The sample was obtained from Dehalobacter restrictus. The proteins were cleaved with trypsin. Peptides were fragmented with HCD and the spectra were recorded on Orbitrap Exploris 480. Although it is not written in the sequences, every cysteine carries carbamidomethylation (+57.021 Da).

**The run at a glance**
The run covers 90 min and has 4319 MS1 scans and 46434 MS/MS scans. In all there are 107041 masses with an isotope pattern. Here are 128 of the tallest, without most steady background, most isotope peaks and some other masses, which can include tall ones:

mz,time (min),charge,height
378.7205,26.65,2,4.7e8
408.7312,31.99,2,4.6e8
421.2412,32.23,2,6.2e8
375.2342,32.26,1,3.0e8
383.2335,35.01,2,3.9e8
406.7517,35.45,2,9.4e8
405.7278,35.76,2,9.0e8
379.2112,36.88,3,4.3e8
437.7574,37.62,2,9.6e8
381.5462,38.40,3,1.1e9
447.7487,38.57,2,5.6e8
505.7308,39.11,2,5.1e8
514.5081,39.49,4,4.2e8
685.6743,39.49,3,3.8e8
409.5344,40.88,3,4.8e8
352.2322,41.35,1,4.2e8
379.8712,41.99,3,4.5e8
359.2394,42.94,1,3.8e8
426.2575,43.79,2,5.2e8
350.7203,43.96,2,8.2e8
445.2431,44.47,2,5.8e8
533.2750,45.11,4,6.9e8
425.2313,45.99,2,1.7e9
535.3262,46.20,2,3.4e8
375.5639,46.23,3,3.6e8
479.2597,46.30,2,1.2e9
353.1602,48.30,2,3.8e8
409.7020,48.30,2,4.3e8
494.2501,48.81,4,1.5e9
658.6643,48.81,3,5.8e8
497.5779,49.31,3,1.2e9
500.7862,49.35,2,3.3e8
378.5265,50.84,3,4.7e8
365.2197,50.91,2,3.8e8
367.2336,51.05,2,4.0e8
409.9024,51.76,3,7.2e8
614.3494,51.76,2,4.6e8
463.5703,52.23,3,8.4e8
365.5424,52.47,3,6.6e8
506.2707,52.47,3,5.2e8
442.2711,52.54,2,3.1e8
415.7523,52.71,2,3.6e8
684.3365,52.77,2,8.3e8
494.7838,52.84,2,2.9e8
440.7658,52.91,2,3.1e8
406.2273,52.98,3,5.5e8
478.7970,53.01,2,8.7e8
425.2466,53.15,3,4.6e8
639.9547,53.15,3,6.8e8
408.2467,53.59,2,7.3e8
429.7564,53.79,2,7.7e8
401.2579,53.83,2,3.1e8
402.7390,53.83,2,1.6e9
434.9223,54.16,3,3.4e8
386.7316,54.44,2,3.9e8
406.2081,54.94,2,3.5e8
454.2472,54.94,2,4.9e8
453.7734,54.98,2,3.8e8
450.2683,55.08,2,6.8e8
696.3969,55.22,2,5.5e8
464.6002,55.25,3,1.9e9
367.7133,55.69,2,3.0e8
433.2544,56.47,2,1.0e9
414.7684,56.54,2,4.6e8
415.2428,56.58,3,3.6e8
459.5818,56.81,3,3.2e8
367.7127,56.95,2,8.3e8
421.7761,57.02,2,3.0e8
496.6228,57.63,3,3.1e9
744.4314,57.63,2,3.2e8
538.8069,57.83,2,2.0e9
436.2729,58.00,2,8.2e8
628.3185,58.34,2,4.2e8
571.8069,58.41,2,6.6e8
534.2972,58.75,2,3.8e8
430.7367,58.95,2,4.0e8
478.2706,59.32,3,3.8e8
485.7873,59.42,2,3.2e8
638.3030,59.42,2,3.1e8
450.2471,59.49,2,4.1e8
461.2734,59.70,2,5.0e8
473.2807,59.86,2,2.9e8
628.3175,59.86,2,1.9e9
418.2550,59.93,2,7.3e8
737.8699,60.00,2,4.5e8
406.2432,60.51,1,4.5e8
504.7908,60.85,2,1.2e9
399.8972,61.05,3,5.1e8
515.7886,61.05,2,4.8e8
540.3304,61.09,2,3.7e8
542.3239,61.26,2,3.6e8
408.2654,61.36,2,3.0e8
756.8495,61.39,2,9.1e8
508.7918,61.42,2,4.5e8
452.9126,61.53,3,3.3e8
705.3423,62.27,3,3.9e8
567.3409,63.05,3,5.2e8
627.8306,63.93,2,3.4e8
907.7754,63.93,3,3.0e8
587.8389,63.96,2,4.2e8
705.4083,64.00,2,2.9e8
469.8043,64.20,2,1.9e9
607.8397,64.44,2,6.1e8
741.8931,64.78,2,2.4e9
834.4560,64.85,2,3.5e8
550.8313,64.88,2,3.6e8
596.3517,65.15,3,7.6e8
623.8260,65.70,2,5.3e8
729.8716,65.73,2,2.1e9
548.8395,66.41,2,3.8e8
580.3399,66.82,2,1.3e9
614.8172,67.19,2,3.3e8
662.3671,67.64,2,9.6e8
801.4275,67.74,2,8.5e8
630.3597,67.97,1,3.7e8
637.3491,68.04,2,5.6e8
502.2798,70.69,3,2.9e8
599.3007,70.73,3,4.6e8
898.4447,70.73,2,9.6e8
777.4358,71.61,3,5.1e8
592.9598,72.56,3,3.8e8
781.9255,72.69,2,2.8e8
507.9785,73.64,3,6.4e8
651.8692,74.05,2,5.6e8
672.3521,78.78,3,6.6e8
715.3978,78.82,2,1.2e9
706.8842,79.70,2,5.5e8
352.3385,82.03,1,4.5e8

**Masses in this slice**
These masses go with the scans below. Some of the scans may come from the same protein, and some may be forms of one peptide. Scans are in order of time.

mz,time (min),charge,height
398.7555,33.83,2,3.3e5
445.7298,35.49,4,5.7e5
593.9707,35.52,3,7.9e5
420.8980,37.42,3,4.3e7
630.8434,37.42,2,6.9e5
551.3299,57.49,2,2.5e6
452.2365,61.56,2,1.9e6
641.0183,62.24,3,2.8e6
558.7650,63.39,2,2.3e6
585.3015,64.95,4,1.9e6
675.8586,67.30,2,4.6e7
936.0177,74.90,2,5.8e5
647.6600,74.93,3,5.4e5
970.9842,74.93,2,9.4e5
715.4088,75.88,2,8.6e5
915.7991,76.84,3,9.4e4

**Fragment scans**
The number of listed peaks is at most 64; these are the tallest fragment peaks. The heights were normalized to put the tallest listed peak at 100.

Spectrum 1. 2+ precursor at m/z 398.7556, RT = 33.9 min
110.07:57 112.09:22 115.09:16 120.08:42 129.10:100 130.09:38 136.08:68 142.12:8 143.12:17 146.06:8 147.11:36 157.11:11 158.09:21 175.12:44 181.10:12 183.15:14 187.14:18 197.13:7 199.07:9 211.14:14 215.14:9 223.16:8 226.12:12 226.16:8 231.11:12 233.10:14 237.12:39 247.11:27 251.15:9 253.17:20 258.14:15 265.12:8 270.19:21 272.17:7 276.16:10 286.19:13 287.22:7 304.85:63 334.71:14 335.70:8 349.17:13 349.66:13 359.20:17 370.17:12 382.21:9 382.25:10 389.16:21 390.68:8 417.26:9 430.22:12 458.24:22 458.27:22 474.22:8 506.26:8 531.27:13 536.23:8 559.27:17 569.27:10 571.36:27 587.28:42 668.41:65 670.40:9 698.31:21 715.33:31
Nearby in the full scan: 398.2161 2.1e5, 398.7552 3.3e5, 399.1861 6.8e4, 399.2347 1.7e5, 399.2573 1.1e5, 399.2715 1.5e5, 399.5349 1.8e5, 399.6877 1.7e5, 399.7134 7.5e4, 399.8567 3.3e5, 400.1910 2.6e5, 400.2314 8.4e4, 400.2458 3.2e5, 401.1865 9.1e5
Fragment annotation:
* 175.12 = y1
* 359.20 = y3
* 458.27 = y4
* 571.36 = y5
* 668.41 = y6
* 334.71 = y6++
* 226.16 = b2
* 157.11 = y1-H2O
* 158.09 = y1-NH3
* 211.14 = b4-NH3++
* 112.09 = imm. R-NH3
Sequences that fit:
1. KPIVPSR, good

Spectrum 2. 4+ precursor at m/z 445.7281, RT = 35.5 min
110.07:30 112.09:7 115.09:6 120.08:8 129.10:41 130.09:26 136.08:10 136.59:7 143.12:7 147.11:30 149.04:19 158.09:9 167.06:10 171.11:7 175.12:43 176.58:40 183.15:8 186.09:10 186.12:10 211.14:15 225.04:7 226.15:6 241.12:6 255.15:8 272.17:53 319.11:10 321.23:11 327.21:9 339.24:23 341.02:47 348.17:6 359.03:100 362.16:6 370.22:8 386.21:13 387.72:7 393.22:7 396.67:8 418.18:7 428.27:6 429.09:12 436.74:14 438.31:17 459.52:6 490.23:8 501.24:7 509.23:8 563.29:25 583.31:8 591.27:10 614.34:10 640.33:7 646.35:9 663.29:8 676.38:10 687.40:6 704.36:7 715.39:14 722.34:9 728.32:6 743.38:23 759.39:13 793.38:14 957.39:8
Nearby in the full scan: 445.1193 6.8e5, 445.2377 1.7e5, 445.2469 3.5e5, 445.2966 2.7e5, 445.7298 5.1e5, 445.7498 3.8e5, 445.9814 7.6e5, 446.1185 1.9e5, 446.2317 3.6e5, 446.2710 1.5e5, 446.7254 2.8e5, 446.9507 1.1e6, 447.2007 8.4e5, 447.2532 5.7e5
Fragment annotation:
* 175.12 = y1
* 272.17 = y2
* 136.59 = y2++
* 386.21 = y3
* 501.24 = y4
* 226.15 = b2
* 339.24 = b3
* 438.31 = b4
* 583.31 = b10++
* 640.33 = b11++
* 158.09 = y1-NH3
* 255.15 = y2-NH3
* 663.29 = y11-NH3++
* 321.23 = b3-H2O
* 211.14 = b4-NH3++
* 728.32 = internal PSREEE
* 112.09 = imm. R-NH3
Sequences that fit:
1. KPIVPSREEENDNPR, good

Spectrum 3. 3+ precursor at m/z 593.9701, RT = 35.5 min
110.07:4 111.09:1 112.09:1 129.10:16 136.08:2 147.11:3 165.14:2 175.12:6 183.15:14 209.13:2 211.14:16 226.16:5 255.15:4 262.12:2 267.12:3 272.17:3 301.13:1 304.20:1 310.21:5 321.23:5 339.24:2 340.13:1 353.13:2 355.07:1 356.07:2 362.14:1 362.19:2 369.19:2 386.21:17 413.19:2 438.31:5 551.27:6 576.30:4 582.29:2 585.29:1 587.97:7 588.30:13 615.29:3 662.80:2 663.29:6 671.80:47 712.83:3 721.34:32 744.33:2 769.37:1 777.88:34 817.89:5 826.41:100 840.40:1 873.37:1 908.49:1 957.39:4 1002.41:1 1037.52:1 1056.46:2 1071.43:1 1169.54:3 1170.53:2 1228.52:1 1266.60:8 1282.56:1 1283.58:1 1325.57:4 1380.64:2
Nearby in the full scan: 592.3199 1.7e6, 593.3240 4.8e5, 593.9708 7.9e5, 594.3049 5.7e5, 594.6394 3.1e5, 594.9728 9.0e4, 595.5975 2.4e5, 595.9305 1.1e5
The same neutral mass as scan 2, in a different charge state and at about the same time. The peaks in common include scan 2's b2, b3, b4, y1, y2 and y3.
Fragment annotation:
* 175.12 = y1
* 272.17 = y2
* 386.21 = y3
* 615.29 = y5
* 744.33 = y6
* 873.37 = y7
* 1002.41 = y8
* 671.80 = y11++
* 721.34 = y12++
* 777.88 = y13++
* 826.41 = y14++
* 551.27 = y14+++
* 226.16 = b2
* 339.24 = b3
* 438.31 = b4
* 255.15 = y2-NH3
* 369.19 = y3-NH3
* 1228.52 = y10-NH3
* 1325.57 = y11-NH3
* 662.80 = y11-H2O++
* 663.29 = y11-NH3++
* 712.83 = y12-NH3++
* 769.37 = y13-NH3++
* 817.89 = y14-NH3++
* 209.13 = b2-NH3
* 321.23 = b3-H2O
* 211.14 = b4-NH3++
* 587.97 = p-H2O+++
* 588.30 = p-NH3+++
* 310.21 = internal PIV
* 112.09 = imm. R-NH3
Sequences that fit:
1. KPIVPSREEENDNPR, firm

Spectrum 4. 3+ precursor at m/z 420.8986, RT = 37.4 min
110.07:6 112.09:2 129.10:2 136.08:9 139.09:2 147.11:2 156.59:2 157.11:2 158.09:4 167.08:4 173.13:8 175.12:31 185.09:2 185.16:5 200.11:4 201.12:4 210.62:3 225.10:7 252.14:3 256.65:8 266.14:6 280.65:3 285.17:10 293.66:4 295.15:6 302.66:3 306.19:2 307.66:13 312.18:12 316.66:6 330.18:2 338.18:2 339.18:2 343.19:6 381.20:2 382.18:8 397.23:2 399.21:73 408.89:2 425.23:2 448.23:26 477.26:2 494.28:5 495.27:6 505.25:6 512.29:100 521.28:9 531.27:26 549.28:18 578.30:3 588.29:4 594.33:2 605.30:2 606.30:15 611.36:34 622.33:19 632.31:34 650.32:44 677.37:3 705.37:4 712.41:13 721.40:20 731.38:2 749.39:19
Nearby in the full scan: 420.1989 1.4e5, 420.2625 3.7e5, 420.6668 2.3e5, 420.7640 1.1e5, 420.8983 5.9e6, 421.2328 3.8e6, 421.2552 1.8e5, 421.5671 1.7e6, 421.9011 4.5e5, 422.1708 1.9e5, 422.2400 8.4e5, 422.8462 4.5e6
Fragment annotation:
* 175.12 = y1
* 312.18 = y2
* 156.59 = y2++
* 399.21 = y3
* 200.11 = y3++
* 512.29 = y4
* 256.65 = y4++
* 611.36 = y5
* 306.19 = y5++
* 712.41 = y6
* 285.17 = b3
* 448.23 = b4
* 549.28 = b5
* 650.32 = b6
* 749.39 = b7
* 157.11 = y1-H2O
* 158.09 = y1-NH3
* 295.15 = y2-NH3
* 381.20 = y3-H2O
* 382.18 = y3-NH3
* 494.28 = y4-H2O
* 495.27 = y4-NH3
* 594.33 = y5-NH3
* 531.27 = b5-H2O
* 266.14 = b5-H2O++
* 632.31 = b6-H2O
* 316.66 = b6-H2O++
* 731.38 = b7-H2O
* 521.28 = a5
* 622.33 = a6
* 721.40 = a7
* 173.13 = internal TV-CO
* 201.12 = internal TV
* 225.10 = internal SH
* 338.18 = internal ISH
* 110.07 = imm. H
* 112.09 = imm. R-NH3
* 136.08 = imm. Y
Sequences that fit:
1. RAGYTTVISHR, firm

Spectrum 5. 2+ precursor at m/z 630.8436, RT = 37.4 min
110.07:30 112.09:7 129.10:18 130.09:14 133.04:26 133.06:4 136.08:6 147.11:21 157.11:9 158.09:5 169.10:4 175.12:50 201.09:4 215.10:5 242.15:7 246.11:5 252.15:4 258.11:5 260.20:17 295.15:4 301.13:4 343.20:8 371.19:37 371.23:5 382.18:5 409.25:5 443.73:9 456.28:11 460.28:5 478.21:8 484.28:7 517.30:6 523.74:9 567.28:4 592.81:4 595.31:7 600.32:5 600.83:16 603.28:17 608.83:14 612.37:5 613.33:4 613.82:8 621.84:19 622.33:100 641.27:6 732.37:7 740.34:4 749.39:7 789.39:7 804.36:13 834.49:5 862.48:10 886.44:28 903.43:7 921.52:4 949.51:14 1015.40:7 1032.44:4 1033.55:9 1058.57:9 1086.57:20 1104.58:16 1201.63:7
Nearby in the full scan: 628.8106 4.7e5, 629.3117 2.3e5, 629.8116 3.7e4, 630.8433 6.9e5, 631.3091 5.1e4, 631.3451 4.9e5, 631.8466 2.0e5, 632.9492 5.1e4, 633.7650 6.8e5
Fragment annotation:
* 175.12 = y1
* 1104.58 = y10
* 749.39 = b7
* 862.48 = b8
* 949.51 = b9
* 1086.57 = b10
* 157.11 = y1-H2O
* 158.09 = y1-NH3
* 295.15 = y2-NH3
* 382.18 = y3-NH3
* 732.37 = b7-NH3
* 834.49 = a8
* 1058.57 = a10
* 621.84 = p-H2O++
* 622.33 = p-NH3++
* 110.07 = imm. H
* 112.09 = imm. R-NH3
* 136.08 = imm. Y
Sequences that fit:
1. RAGYTTVISHR, firm

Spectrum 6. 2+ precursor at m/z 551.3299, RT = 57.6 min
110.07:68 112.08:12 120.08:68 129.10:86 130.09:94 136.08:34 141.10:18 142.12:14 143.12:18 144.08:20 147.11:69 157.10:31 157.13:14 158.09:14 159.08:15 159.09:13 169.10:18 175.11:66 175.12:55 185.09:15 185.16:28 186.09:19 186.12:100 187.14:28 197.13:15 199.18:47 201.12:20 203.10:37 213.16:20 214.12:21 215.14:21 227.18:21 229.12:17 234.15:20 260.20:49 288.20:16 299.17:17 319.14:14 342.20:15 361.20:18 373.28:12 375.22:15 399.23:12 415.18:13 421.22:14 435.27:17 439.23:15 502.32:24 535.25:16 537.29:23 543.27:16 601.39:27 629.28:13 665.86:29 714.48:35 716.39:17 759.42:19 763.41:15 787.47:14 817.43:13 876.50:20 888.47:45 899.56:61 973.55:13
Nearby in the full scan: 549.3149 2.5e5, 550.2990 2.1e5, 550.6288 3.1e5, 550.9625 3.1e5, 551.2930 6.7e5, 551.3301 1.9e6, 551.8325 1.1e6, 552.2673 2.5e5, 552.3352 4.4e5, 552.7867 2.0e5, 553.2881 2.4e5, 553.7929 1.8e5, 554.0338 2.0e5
Fragment annotation:
* 147.11 = y1
* 260.20 = y2
* 373.28 = y3
* 502.32 = y4
* 601.39 = y5
* 714.48 = y6
* 899.56 = y8
* 203.10 = b2
* 129.10 = y1-H2O
* 130.09 = y1-NH3
* 185.09 = b2-H2O
* 175.11 = a2
* 299.17 = internal GQL
* 342.20 = internal LVE
Sequences that fit:
1. TTGQLVEIIK, firm

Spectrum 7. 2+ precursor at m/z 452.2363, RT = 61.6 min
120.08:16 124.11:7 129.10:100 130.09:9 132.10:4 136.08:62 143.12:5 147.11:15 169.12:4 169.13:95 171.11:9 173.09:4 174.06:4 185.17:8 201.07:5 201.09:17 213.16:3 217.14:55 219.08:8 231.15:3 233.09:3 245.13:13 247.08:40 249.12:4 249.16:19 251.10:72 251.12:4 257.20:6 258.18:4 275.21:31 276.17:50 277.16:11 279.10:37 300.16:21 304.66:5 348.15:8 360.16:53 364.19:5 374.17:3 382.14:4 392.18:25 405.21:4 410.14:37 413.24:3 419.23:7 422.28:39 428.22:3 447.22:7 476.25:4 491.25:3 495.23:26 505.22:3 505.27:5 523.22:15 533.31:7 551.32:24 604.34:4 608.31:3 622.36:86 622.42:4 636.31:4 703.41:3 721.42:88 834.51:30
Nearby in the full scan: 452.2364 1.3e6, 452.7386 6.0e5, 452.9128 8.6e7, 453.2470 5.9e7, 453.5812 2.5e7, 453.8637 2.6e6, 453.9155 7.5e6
Fragment annotation: -
Sequences that fit: unassigned
Several fragments fit a peptide of similar m/z: LMDYIVAEFKK (3+, m/z 452.91): y1 147.11, b2 245.13, y2 275.21, b3 360.16, y3 422.28, b4 523.22, y4 551.32, y5 622.36, b5 636.31, y6 721.42, y7 834.51

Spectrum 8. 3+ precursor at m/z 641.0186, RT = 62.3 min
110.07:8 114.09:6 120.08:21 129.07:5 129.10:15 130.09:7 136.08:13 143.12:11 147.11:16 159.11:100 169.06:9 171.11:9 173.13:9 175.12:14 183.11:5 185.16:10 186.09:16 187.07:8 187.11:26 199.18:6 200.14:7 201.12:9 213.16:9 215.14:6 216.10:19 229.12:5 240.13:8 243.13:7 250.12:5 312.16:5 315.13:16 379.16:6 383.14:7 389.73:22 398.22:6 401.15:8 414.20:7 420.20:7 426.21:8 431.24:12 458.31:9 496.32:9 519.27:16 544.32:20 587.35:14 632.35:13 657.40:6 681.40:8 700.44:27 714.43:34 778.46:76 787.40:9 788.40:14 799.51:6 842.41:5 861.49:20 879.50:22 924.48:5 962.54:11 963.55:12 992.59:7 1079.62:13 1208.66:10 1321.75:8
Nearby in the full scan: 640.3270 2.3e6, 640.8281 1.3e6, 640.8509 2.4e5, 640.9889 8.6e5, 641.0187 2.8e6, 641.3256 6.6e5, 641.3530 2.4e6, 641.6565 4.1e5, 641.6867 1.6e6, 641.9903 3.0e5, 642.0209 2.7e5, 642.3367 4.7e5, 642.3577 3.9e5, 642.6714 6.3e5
Fragment annotation:
* 147.11 = y1
* 496.32 = y4
* 681.40 = y6
* 778.46 = y7
* 389.73 = y7++
* 879.50 = y8
* 992.59 = y9
* 1079.62 = y10
* 1208.66 = y11
* 1321.75 = y12
* 187.11 = b2
* 129.10 = y1-H2O
* 130.09 = y1-NH3
* 861.49 = y8-H2O
* 159.11 = a2
* 173.13 = internal SL-CO
* 183.11 = internal SL-H2O
* 185.16 = internal VL-CO
* 186.09 = internal GQ
* 201.12 = internal SL
* 213.16 = internal VL
* 215.14 = internal LT
* 229.12 = internal EV
* 243.13 = internal LE
* 315.13 = internal GQE
* 414.20 = internal VGQE
* 420.20 = internal PGQH
* 519.27 = internal PGQHV
* 632.35 = internal PGQHVI
* 110.07 = imm. H
Sequences that fit:
1. SVGQEVLESLTPGQHVIK, firm
Further peaks fit a co-eluting peptide: KMEFNDDNQVIEVLAR (3+, m/z 640.99): y1 175.12, y4 458.31, y5 587.35, y6 700.44, y7 799.51

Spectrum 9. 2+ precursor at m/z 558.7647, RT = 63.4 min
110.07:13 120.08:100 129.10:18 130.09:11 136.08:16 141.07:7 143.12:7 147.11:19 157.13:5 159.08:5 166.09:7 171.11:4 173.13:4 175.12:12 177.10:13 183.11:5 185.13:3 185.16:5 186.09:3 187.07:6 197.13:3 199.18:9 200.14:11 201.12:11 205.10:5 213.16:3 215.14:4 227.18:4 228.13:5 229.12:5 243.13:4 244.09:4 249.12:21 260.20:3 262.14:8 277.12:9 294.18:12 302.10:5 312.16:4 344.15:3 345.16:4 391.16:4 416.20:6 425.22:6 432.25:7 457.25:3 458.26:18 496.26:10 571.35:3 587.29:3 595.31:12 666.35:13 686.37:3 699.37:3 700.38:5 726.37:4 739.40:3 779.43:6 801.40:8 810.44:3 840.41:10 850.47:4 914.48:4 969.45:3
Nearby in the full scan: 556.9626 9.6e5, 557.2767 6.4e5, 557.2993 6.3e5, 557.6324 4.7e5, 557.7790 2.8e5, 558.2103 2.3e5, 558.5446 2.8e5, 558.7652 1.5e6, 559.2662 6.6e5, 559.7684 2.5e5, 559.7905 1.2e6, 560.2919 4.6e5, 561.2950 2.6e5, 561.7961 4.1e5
Fragment annotation:
* 147.11 = y1
* 294.18 = y2
* 425.22 = y3
* 496.26 = y4
* 726.37 = y6
* 840.41 = y7
* 969.45 = y8
* 277.12 = b2
* 391.16 = b3
* 129.10 = y1-H2O
* 130.09 = y1-NH3
* 249.12 = a2
* 345.16 = internal NMV
* 416.20 = internal NMVA
* 120.08 = imm. F
Sequences that fit:
1. FENMVAMFK, firm

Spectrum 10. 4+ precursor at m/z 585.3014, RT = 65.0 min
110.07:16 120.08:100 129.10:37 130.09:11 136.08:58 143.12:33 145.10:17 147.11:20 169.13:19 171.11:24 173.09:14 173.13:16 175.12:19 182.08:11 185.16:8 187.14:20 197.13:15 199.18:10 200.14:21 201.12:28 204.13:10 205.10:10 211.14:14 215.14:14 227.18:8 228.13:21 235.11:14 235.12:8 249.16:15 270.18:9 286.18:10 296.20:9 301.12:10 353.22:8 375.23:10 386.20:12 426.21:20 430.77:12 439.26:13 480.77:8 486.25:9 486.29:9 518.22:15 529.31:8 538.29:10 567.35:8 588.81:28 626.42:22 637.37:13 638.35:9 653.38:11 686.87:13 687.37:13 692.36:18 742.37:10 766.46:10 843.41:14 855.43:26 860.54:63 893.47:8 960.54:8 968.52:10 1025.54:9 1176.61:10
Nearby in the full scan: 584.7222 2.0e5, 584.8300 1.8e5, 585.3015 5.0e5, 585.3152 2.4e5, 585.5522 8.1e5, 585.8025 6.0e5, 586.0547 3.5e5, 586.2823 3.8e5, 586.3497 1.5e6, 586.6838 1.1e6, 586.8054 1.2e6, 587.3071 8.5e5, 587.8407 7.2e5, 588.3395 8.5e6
Fragment annotation: -
Sequences that fit: unassigned

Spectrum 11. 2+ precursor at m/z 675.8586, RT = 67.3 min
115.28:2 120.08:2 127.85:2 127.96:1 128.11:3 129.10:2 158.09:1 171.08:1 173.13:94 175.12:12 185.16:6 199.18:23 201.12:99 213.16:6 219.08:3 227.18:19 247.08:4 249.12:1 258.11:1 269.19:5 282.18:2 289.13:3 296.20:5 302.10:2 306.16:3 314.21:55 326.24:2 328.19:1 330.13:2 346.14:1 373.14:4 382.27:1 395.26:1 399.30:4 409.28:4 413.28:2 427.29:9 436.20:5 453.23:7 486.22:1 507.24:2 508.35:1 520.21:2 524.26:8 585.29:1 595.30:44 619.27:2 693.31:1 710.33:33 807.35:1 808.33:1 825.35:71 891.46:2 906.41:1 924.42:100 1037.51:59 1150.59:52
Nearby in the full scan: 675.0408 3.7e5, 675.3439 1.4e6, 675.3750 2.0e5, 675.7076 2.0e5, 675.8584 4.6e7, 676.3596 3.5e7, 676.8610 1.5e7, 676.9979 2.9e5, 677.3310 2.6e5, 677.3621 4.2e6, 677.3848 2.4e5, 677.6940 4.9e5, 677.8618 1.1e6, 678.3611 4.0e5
Fragment annotation:
* 175.12 = y1
* 306.16 = y2
* 453.23 = y3
* 524.26 = y4
* 595.30 = y5
* 710.33 = y6
* 825.35 = y7
* 924.42 = y8
* 1037.51 = y9
* 1150.59 = y10
* 201.12 = b2
* 314.21 = b3
* 427.29 = b4
* 158.09 = y1-NH3
* 289.13 = y2-NH3
* 436.20 = y3-NH3
* 507.24 = y4-NH3
* 693.31 = y6-NH3
* 807.35 = y7-H2O
* 808.33 = y7-NH3
* 906.41 = y8-H2O
* 296.20 = b3-H2O
* 409.28 = b4-H2O
* 508.35 = b5-H2O
* 173.13 = a2
* 399.30 = a4
* 185.16 = internal VL-CO
* 199.18 = internal LL-CO
* 213.16 = internal VL
* 227.18 = internal LL
* 258.11 = internal DAA
* 302.10 = internal DDA
* 326.24 = internal VLL
* 328.19 = internal LVD
* 330.13 = internal VDD
* 373.14 = internal DDAA
* 120.08 = imm. F
Sequences that fit:
1. TVLLVDDAAFMR, firm

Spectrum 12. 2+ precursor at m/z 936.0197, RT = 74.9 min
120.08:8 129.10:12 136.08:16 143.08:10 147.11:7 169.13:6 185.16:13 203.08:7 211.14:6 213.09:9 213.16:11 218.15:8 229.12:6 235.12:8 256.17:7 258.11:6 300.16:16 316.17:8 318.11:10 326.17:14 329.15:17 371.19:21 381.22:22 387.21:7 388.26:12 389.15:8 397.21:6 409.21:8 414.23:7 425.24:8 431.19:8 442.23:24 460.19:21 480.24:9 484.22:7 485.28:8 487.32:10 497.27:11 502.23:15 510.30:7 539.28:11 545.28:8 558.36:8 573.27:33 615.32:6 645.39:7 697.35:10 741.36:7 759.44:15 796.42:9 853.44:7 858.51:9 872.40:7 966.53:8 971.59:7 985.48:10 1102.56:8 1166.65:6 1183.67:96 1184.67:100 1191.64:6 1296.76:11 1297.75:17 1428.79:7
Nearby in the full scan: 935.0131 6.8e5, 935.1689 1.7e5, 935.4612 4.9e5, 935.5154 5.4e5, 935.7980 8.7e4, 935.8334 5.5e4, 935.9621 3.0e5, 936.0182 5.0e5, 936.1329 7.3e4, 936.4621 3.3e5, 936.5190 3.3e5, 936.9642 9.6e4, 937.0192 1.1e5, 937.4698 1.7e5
Fragment annotation:
* 147.11 = y1
* 218.15 = y2
* 388.26 = y4
* 487.32 = y5
* 558.36 = y6
* 645.39 = y7
* 759.44 = y8
* 858.51 = y9
* 971.59 = y10
* 1183.67 = y12
* 1296.76 = y13
* 143.08 = b2
* 256.17 = b3
* 371.19 = b4
* 442.23 = b5
* 573.27 = b6
* 129.10 = y1-H2O
* 1166.65 = y12-NH3
* 414.23 = a5
* 545.28 = a6
* 300.16 = internal ALD
* 316.17 = internal AML
* 318.11 = internal DAM
* 326.17 = internal LPD
* 425.24 = internal PDIV
* 431.19 = internal LDAM
* 539.28 = internal PDIVN
* 1184.67 = y12 M+1
* 1297.75 = y13 M+1
Sequences that fit:
1. AALDAMLPDIVNSAVGIAK selected as M+2, firm

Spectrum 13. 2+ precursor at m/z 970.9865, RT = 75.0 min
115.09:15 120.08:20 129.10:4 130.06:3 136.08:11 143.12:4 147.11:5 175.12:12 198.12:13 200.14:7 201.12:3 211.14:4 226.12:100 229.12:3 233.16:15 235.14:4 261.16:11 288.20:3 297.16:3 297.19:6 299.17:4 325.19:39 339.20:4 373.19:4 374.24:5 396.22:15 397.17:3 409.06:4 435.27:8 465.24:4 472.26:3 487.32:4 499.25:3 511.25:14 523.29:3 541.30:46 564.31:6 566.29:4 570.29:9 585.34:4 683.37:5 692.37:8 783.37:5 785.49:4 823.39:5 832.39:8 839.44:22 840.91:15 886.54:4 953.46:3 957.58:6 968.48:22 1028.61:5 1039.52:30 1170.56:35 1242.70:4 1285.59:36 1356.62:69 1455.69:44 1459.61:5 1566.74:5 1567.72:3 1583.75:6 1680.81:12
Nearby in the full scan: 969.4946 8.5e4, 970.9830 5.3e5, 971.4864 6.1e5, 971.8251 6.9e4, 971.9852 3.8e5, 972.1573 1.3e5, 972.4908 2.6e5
Fragment annotation:
* 175.12 = y1
* 288.20 = y2
* 435.27 = y3
* 564.31 = y4
* 692.37 = y5
* 839.44 = y6
* 968.48 = y7
* 1039.52 = y8
* 1170.56 = y9
* 1285.59 = y10
* 1356.62 = y11
* 1455.69 = y12
* 1583.75 = y13
* 1680.81 = y14
* 840.91 = y14++
* 261.16 = b2
* 585.34 = b5
* 1566.74 = y13-NH3
* 783.37 = y13-H2O++
* 832.39 = y14-NH3++
* 233.16 = a2
* 198.12 = internal PQ-CO
* 226.12 = internal PQ
* 299.17 = internal QVA
* 325.19 = internal PQV
* 373.19 = internal FPQ
* 396.22 = internal PQVA
* 472.26 = internal FPQV
* 511.25 = internal PQVAD
* 120.08 = imm. F
Sequences that fit:
1. IFPQVADMAEFQEFIR, firm

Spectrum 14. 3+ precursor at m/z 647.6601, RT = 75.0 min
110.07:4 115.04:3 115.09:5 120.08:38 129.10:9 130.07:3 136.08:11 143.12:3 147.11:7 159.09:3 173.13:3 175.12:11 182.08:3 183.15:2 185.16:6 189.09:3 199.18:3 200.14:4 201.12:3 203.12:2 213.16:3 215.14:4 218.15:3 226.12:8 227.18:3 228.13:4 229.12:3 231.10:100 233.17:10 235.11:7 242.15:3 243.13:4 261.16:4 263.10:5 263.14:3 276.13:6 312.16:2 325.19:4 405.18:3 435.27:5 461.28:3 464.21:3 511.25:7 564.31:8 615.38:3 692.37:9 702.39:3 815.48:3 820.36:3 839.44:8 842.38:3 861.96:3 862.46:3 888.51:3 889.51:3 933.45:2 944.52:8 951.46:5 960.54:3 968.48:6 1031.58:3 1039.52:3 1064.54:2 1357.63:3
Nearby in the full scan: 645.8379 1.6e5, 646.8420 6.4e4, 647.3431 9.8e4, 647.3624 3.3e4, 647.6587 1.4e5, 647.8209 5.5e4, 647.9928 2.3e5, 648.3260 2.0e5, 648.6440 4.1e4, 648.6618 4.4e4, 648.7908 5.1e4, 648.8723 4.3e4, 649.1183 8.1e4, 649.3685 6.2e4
The same neutral mass as scan 13, at another charge and at about the same time. Recurring here: that scan's b2, y1, y3, y4, y5, y6, y7 and y8.
Fragment annotation:
* 175.12 = y1
* 435.27 = y3
* 564.31 = y4
* 692.37 = y5
* 839.44 = y6
* 968.48 = y7
* 1039.52 = y8
* 261.16 = b2
* 951.46 = y7-NH3
* 233.17 = a2
* 325.19 = internal PQV
* 405.18 = internal EFQ
* 511.25 = internal PQVAD
* 120.08 = imm. F
Sequences that fit:
1. IFPQVADMAEFQEFIR, firm

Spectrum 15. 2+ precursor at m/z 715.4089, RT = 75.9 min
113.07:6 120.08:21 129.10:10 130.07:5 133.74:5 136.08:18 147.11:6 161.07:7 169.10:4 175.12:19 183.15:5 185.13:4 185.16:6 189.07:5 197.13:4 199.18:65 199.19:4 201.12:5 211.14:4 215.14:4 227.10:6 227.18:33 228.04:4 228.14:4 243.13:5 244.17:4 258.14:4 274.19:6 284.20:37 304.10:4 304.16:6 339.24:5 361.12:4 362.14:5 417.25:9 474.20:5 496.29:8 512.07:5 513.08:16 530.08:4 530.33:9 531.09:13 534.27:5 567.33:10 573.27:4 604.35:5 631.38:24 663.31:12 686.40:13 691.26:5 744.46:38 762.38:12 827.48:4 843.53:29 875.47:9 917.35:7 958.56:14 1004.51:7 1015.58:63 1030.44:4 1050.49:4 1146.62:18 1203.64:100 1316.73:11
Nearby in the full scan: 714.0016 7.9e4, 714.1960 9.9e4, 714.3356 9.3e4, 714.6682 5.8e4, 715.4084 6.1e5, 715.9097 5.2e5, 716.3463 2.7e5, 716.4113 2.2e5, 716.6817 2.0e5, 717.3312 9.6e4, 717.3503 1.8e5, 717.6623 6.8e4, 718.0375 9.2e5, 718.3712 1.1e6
Fragment annotation:
* 175.12 = y1
* 304.16 = y2
* 417.25 = y3
* 530.33 = y4
* 631.38 = y5
* 744.46 = y6
* 843.53 = y7
* 958.56 = y8
* 1015.58 = y9
* 1146.62 = y10
* 1203.64 = y11
* 1316.73 = y12
* 227.18 = b2
* 284.20 = b3
* 199.18 = a2
* 161.07 = internal GM-CO
* 189.07 = internal GM
* 197.13 = internal LT-H2O
* 215.14 = internal LT
* 243.13 = internal IE
* 304.10 = internal MGD
* 361.12 = internal GMGD
Sequences that fit:
1. ILGMGDVLTLIER, firm
Further peaks fit a co-eluting peptide: VDM[+15.9949]VDDPELLELVEMEVR (3+, m/z 716.35): y2 274.19, b3 362.14, y4 534.27, y5 663.31, b6 691.26, y6 762.38, y7 875.47, b8 917.35, y8 1004.51, b9 1030.44

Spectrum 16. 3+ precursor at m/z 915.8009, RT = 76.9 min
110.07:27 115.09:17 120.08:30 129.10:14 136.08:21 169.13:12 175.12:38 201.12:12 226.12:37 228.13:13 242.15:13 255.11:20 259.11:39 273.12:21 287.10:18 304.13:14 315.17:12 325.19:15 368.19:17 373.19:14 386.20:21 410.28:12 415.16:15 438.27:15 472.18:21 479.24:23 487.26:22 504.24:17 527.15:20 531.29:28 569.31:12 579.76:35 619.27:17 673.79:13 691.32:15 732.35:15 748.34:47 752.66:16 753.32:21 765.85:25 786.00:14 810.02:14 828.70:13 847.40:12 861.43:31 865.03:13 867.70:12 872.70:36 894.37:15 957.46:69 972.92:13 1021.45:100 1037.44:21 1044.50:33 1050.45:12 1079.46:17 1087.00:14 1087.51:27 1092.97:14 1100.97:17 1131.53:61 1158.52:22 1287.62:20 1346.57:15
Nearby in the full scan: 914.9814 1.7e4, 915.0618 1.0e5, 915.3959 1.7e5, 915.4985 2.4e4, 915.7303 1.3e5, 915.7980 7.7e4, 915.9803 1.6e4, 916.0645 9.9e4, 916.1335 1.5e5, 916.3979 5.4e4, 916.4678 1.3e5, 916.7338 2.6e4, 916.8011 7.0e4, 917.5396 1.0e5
Fragment annotation:
* 175.12 = y1
* 504.24 = y4
* 619.27 = y5
* 732.35 = y6
* 957.46 = y8
* 479.24 = y8++
* 1044.50 = y9
* 1131.53 = y10
* 1287.62 = y12
* 273.12 = b3
* 386.20 = b4
* 255.11 = b3-H2O
* 368.19 = b4-H2O
* 228.13 = internal VAG
* 242.15 = internal AGI
* 315.17 = internal NSL
* 325.19 = internal PVAG
* 373.19 = internal AGIM
* 438.27 = internal PVAGI
* 569.31 = internal PVAGIM
* 136.08 = imm. Y
Sequences that fit:
1. ANSLLPVAGIMYDLGVSSPQLDEAER, good

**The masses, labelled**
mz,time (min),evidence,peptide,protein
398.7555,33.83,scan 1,KPIVPSR,rsmH
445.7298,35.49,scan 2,KPIVPSREEENDNPR,rsmH
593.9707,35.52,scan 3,KPIVPSREEENDNPR,rsmH
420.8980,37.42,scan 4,RAGYTTVISHR,-
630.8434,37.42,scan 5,RAGYTTVISHR,-
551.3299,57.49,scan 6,TTGQLVEIIK,rsmH
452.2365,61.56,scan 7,not assigned,-
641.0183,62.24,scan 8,SVGQEVLESLTPGQHVIK,ffh
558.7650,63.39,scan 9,FENMVAMFK,Methyltransferase (A0A857DGI8)
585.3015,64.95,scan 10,not assigned,-
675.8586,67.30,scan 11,TVLLVDDAAFMR,Stage 0 sporulation protein A homolog (A0A857DIX4)
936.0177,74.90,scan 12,AALDAMLPDIVNSAVGIAK selected as M+2,Methyltransferase (A0A857DGI8)
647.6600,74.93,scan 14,IFPQVADMAEFQEFIR,Methyltransferase (A0A857DGI8)
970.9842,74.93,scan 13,IFPQVADMAEFQEFIR,Methyltransferase (A0A857DGI8)
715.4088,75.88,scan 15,ILGMGDVLTLIER,ffh
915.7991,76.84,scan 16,ANSLLPVAGIMYDLGVSSPQLDEAER,rsmH

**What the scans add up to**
- Scans 1, 2, 3, 6 and 16: 4 peptides of Ribosomal RNA small subunit methyltransferase H (rsmH, A0A857DL99). These scans cover residues 88-113, 178-187 and 284-298 of its 312 residues.
- Scans 8 and 15: 2 peptides of Signal recognition particle protein (ffh, A0A857DI38). These scans cover residues 61-78 and 294-306 of its 462 residues.
- Scans 9, 12, 13 and 14: 3 peptides of Methyltransferase (GQ588_07150, A0A857DGI8). These scans cover residues 132-147, 202-220 and 359-367 of its 372 residues.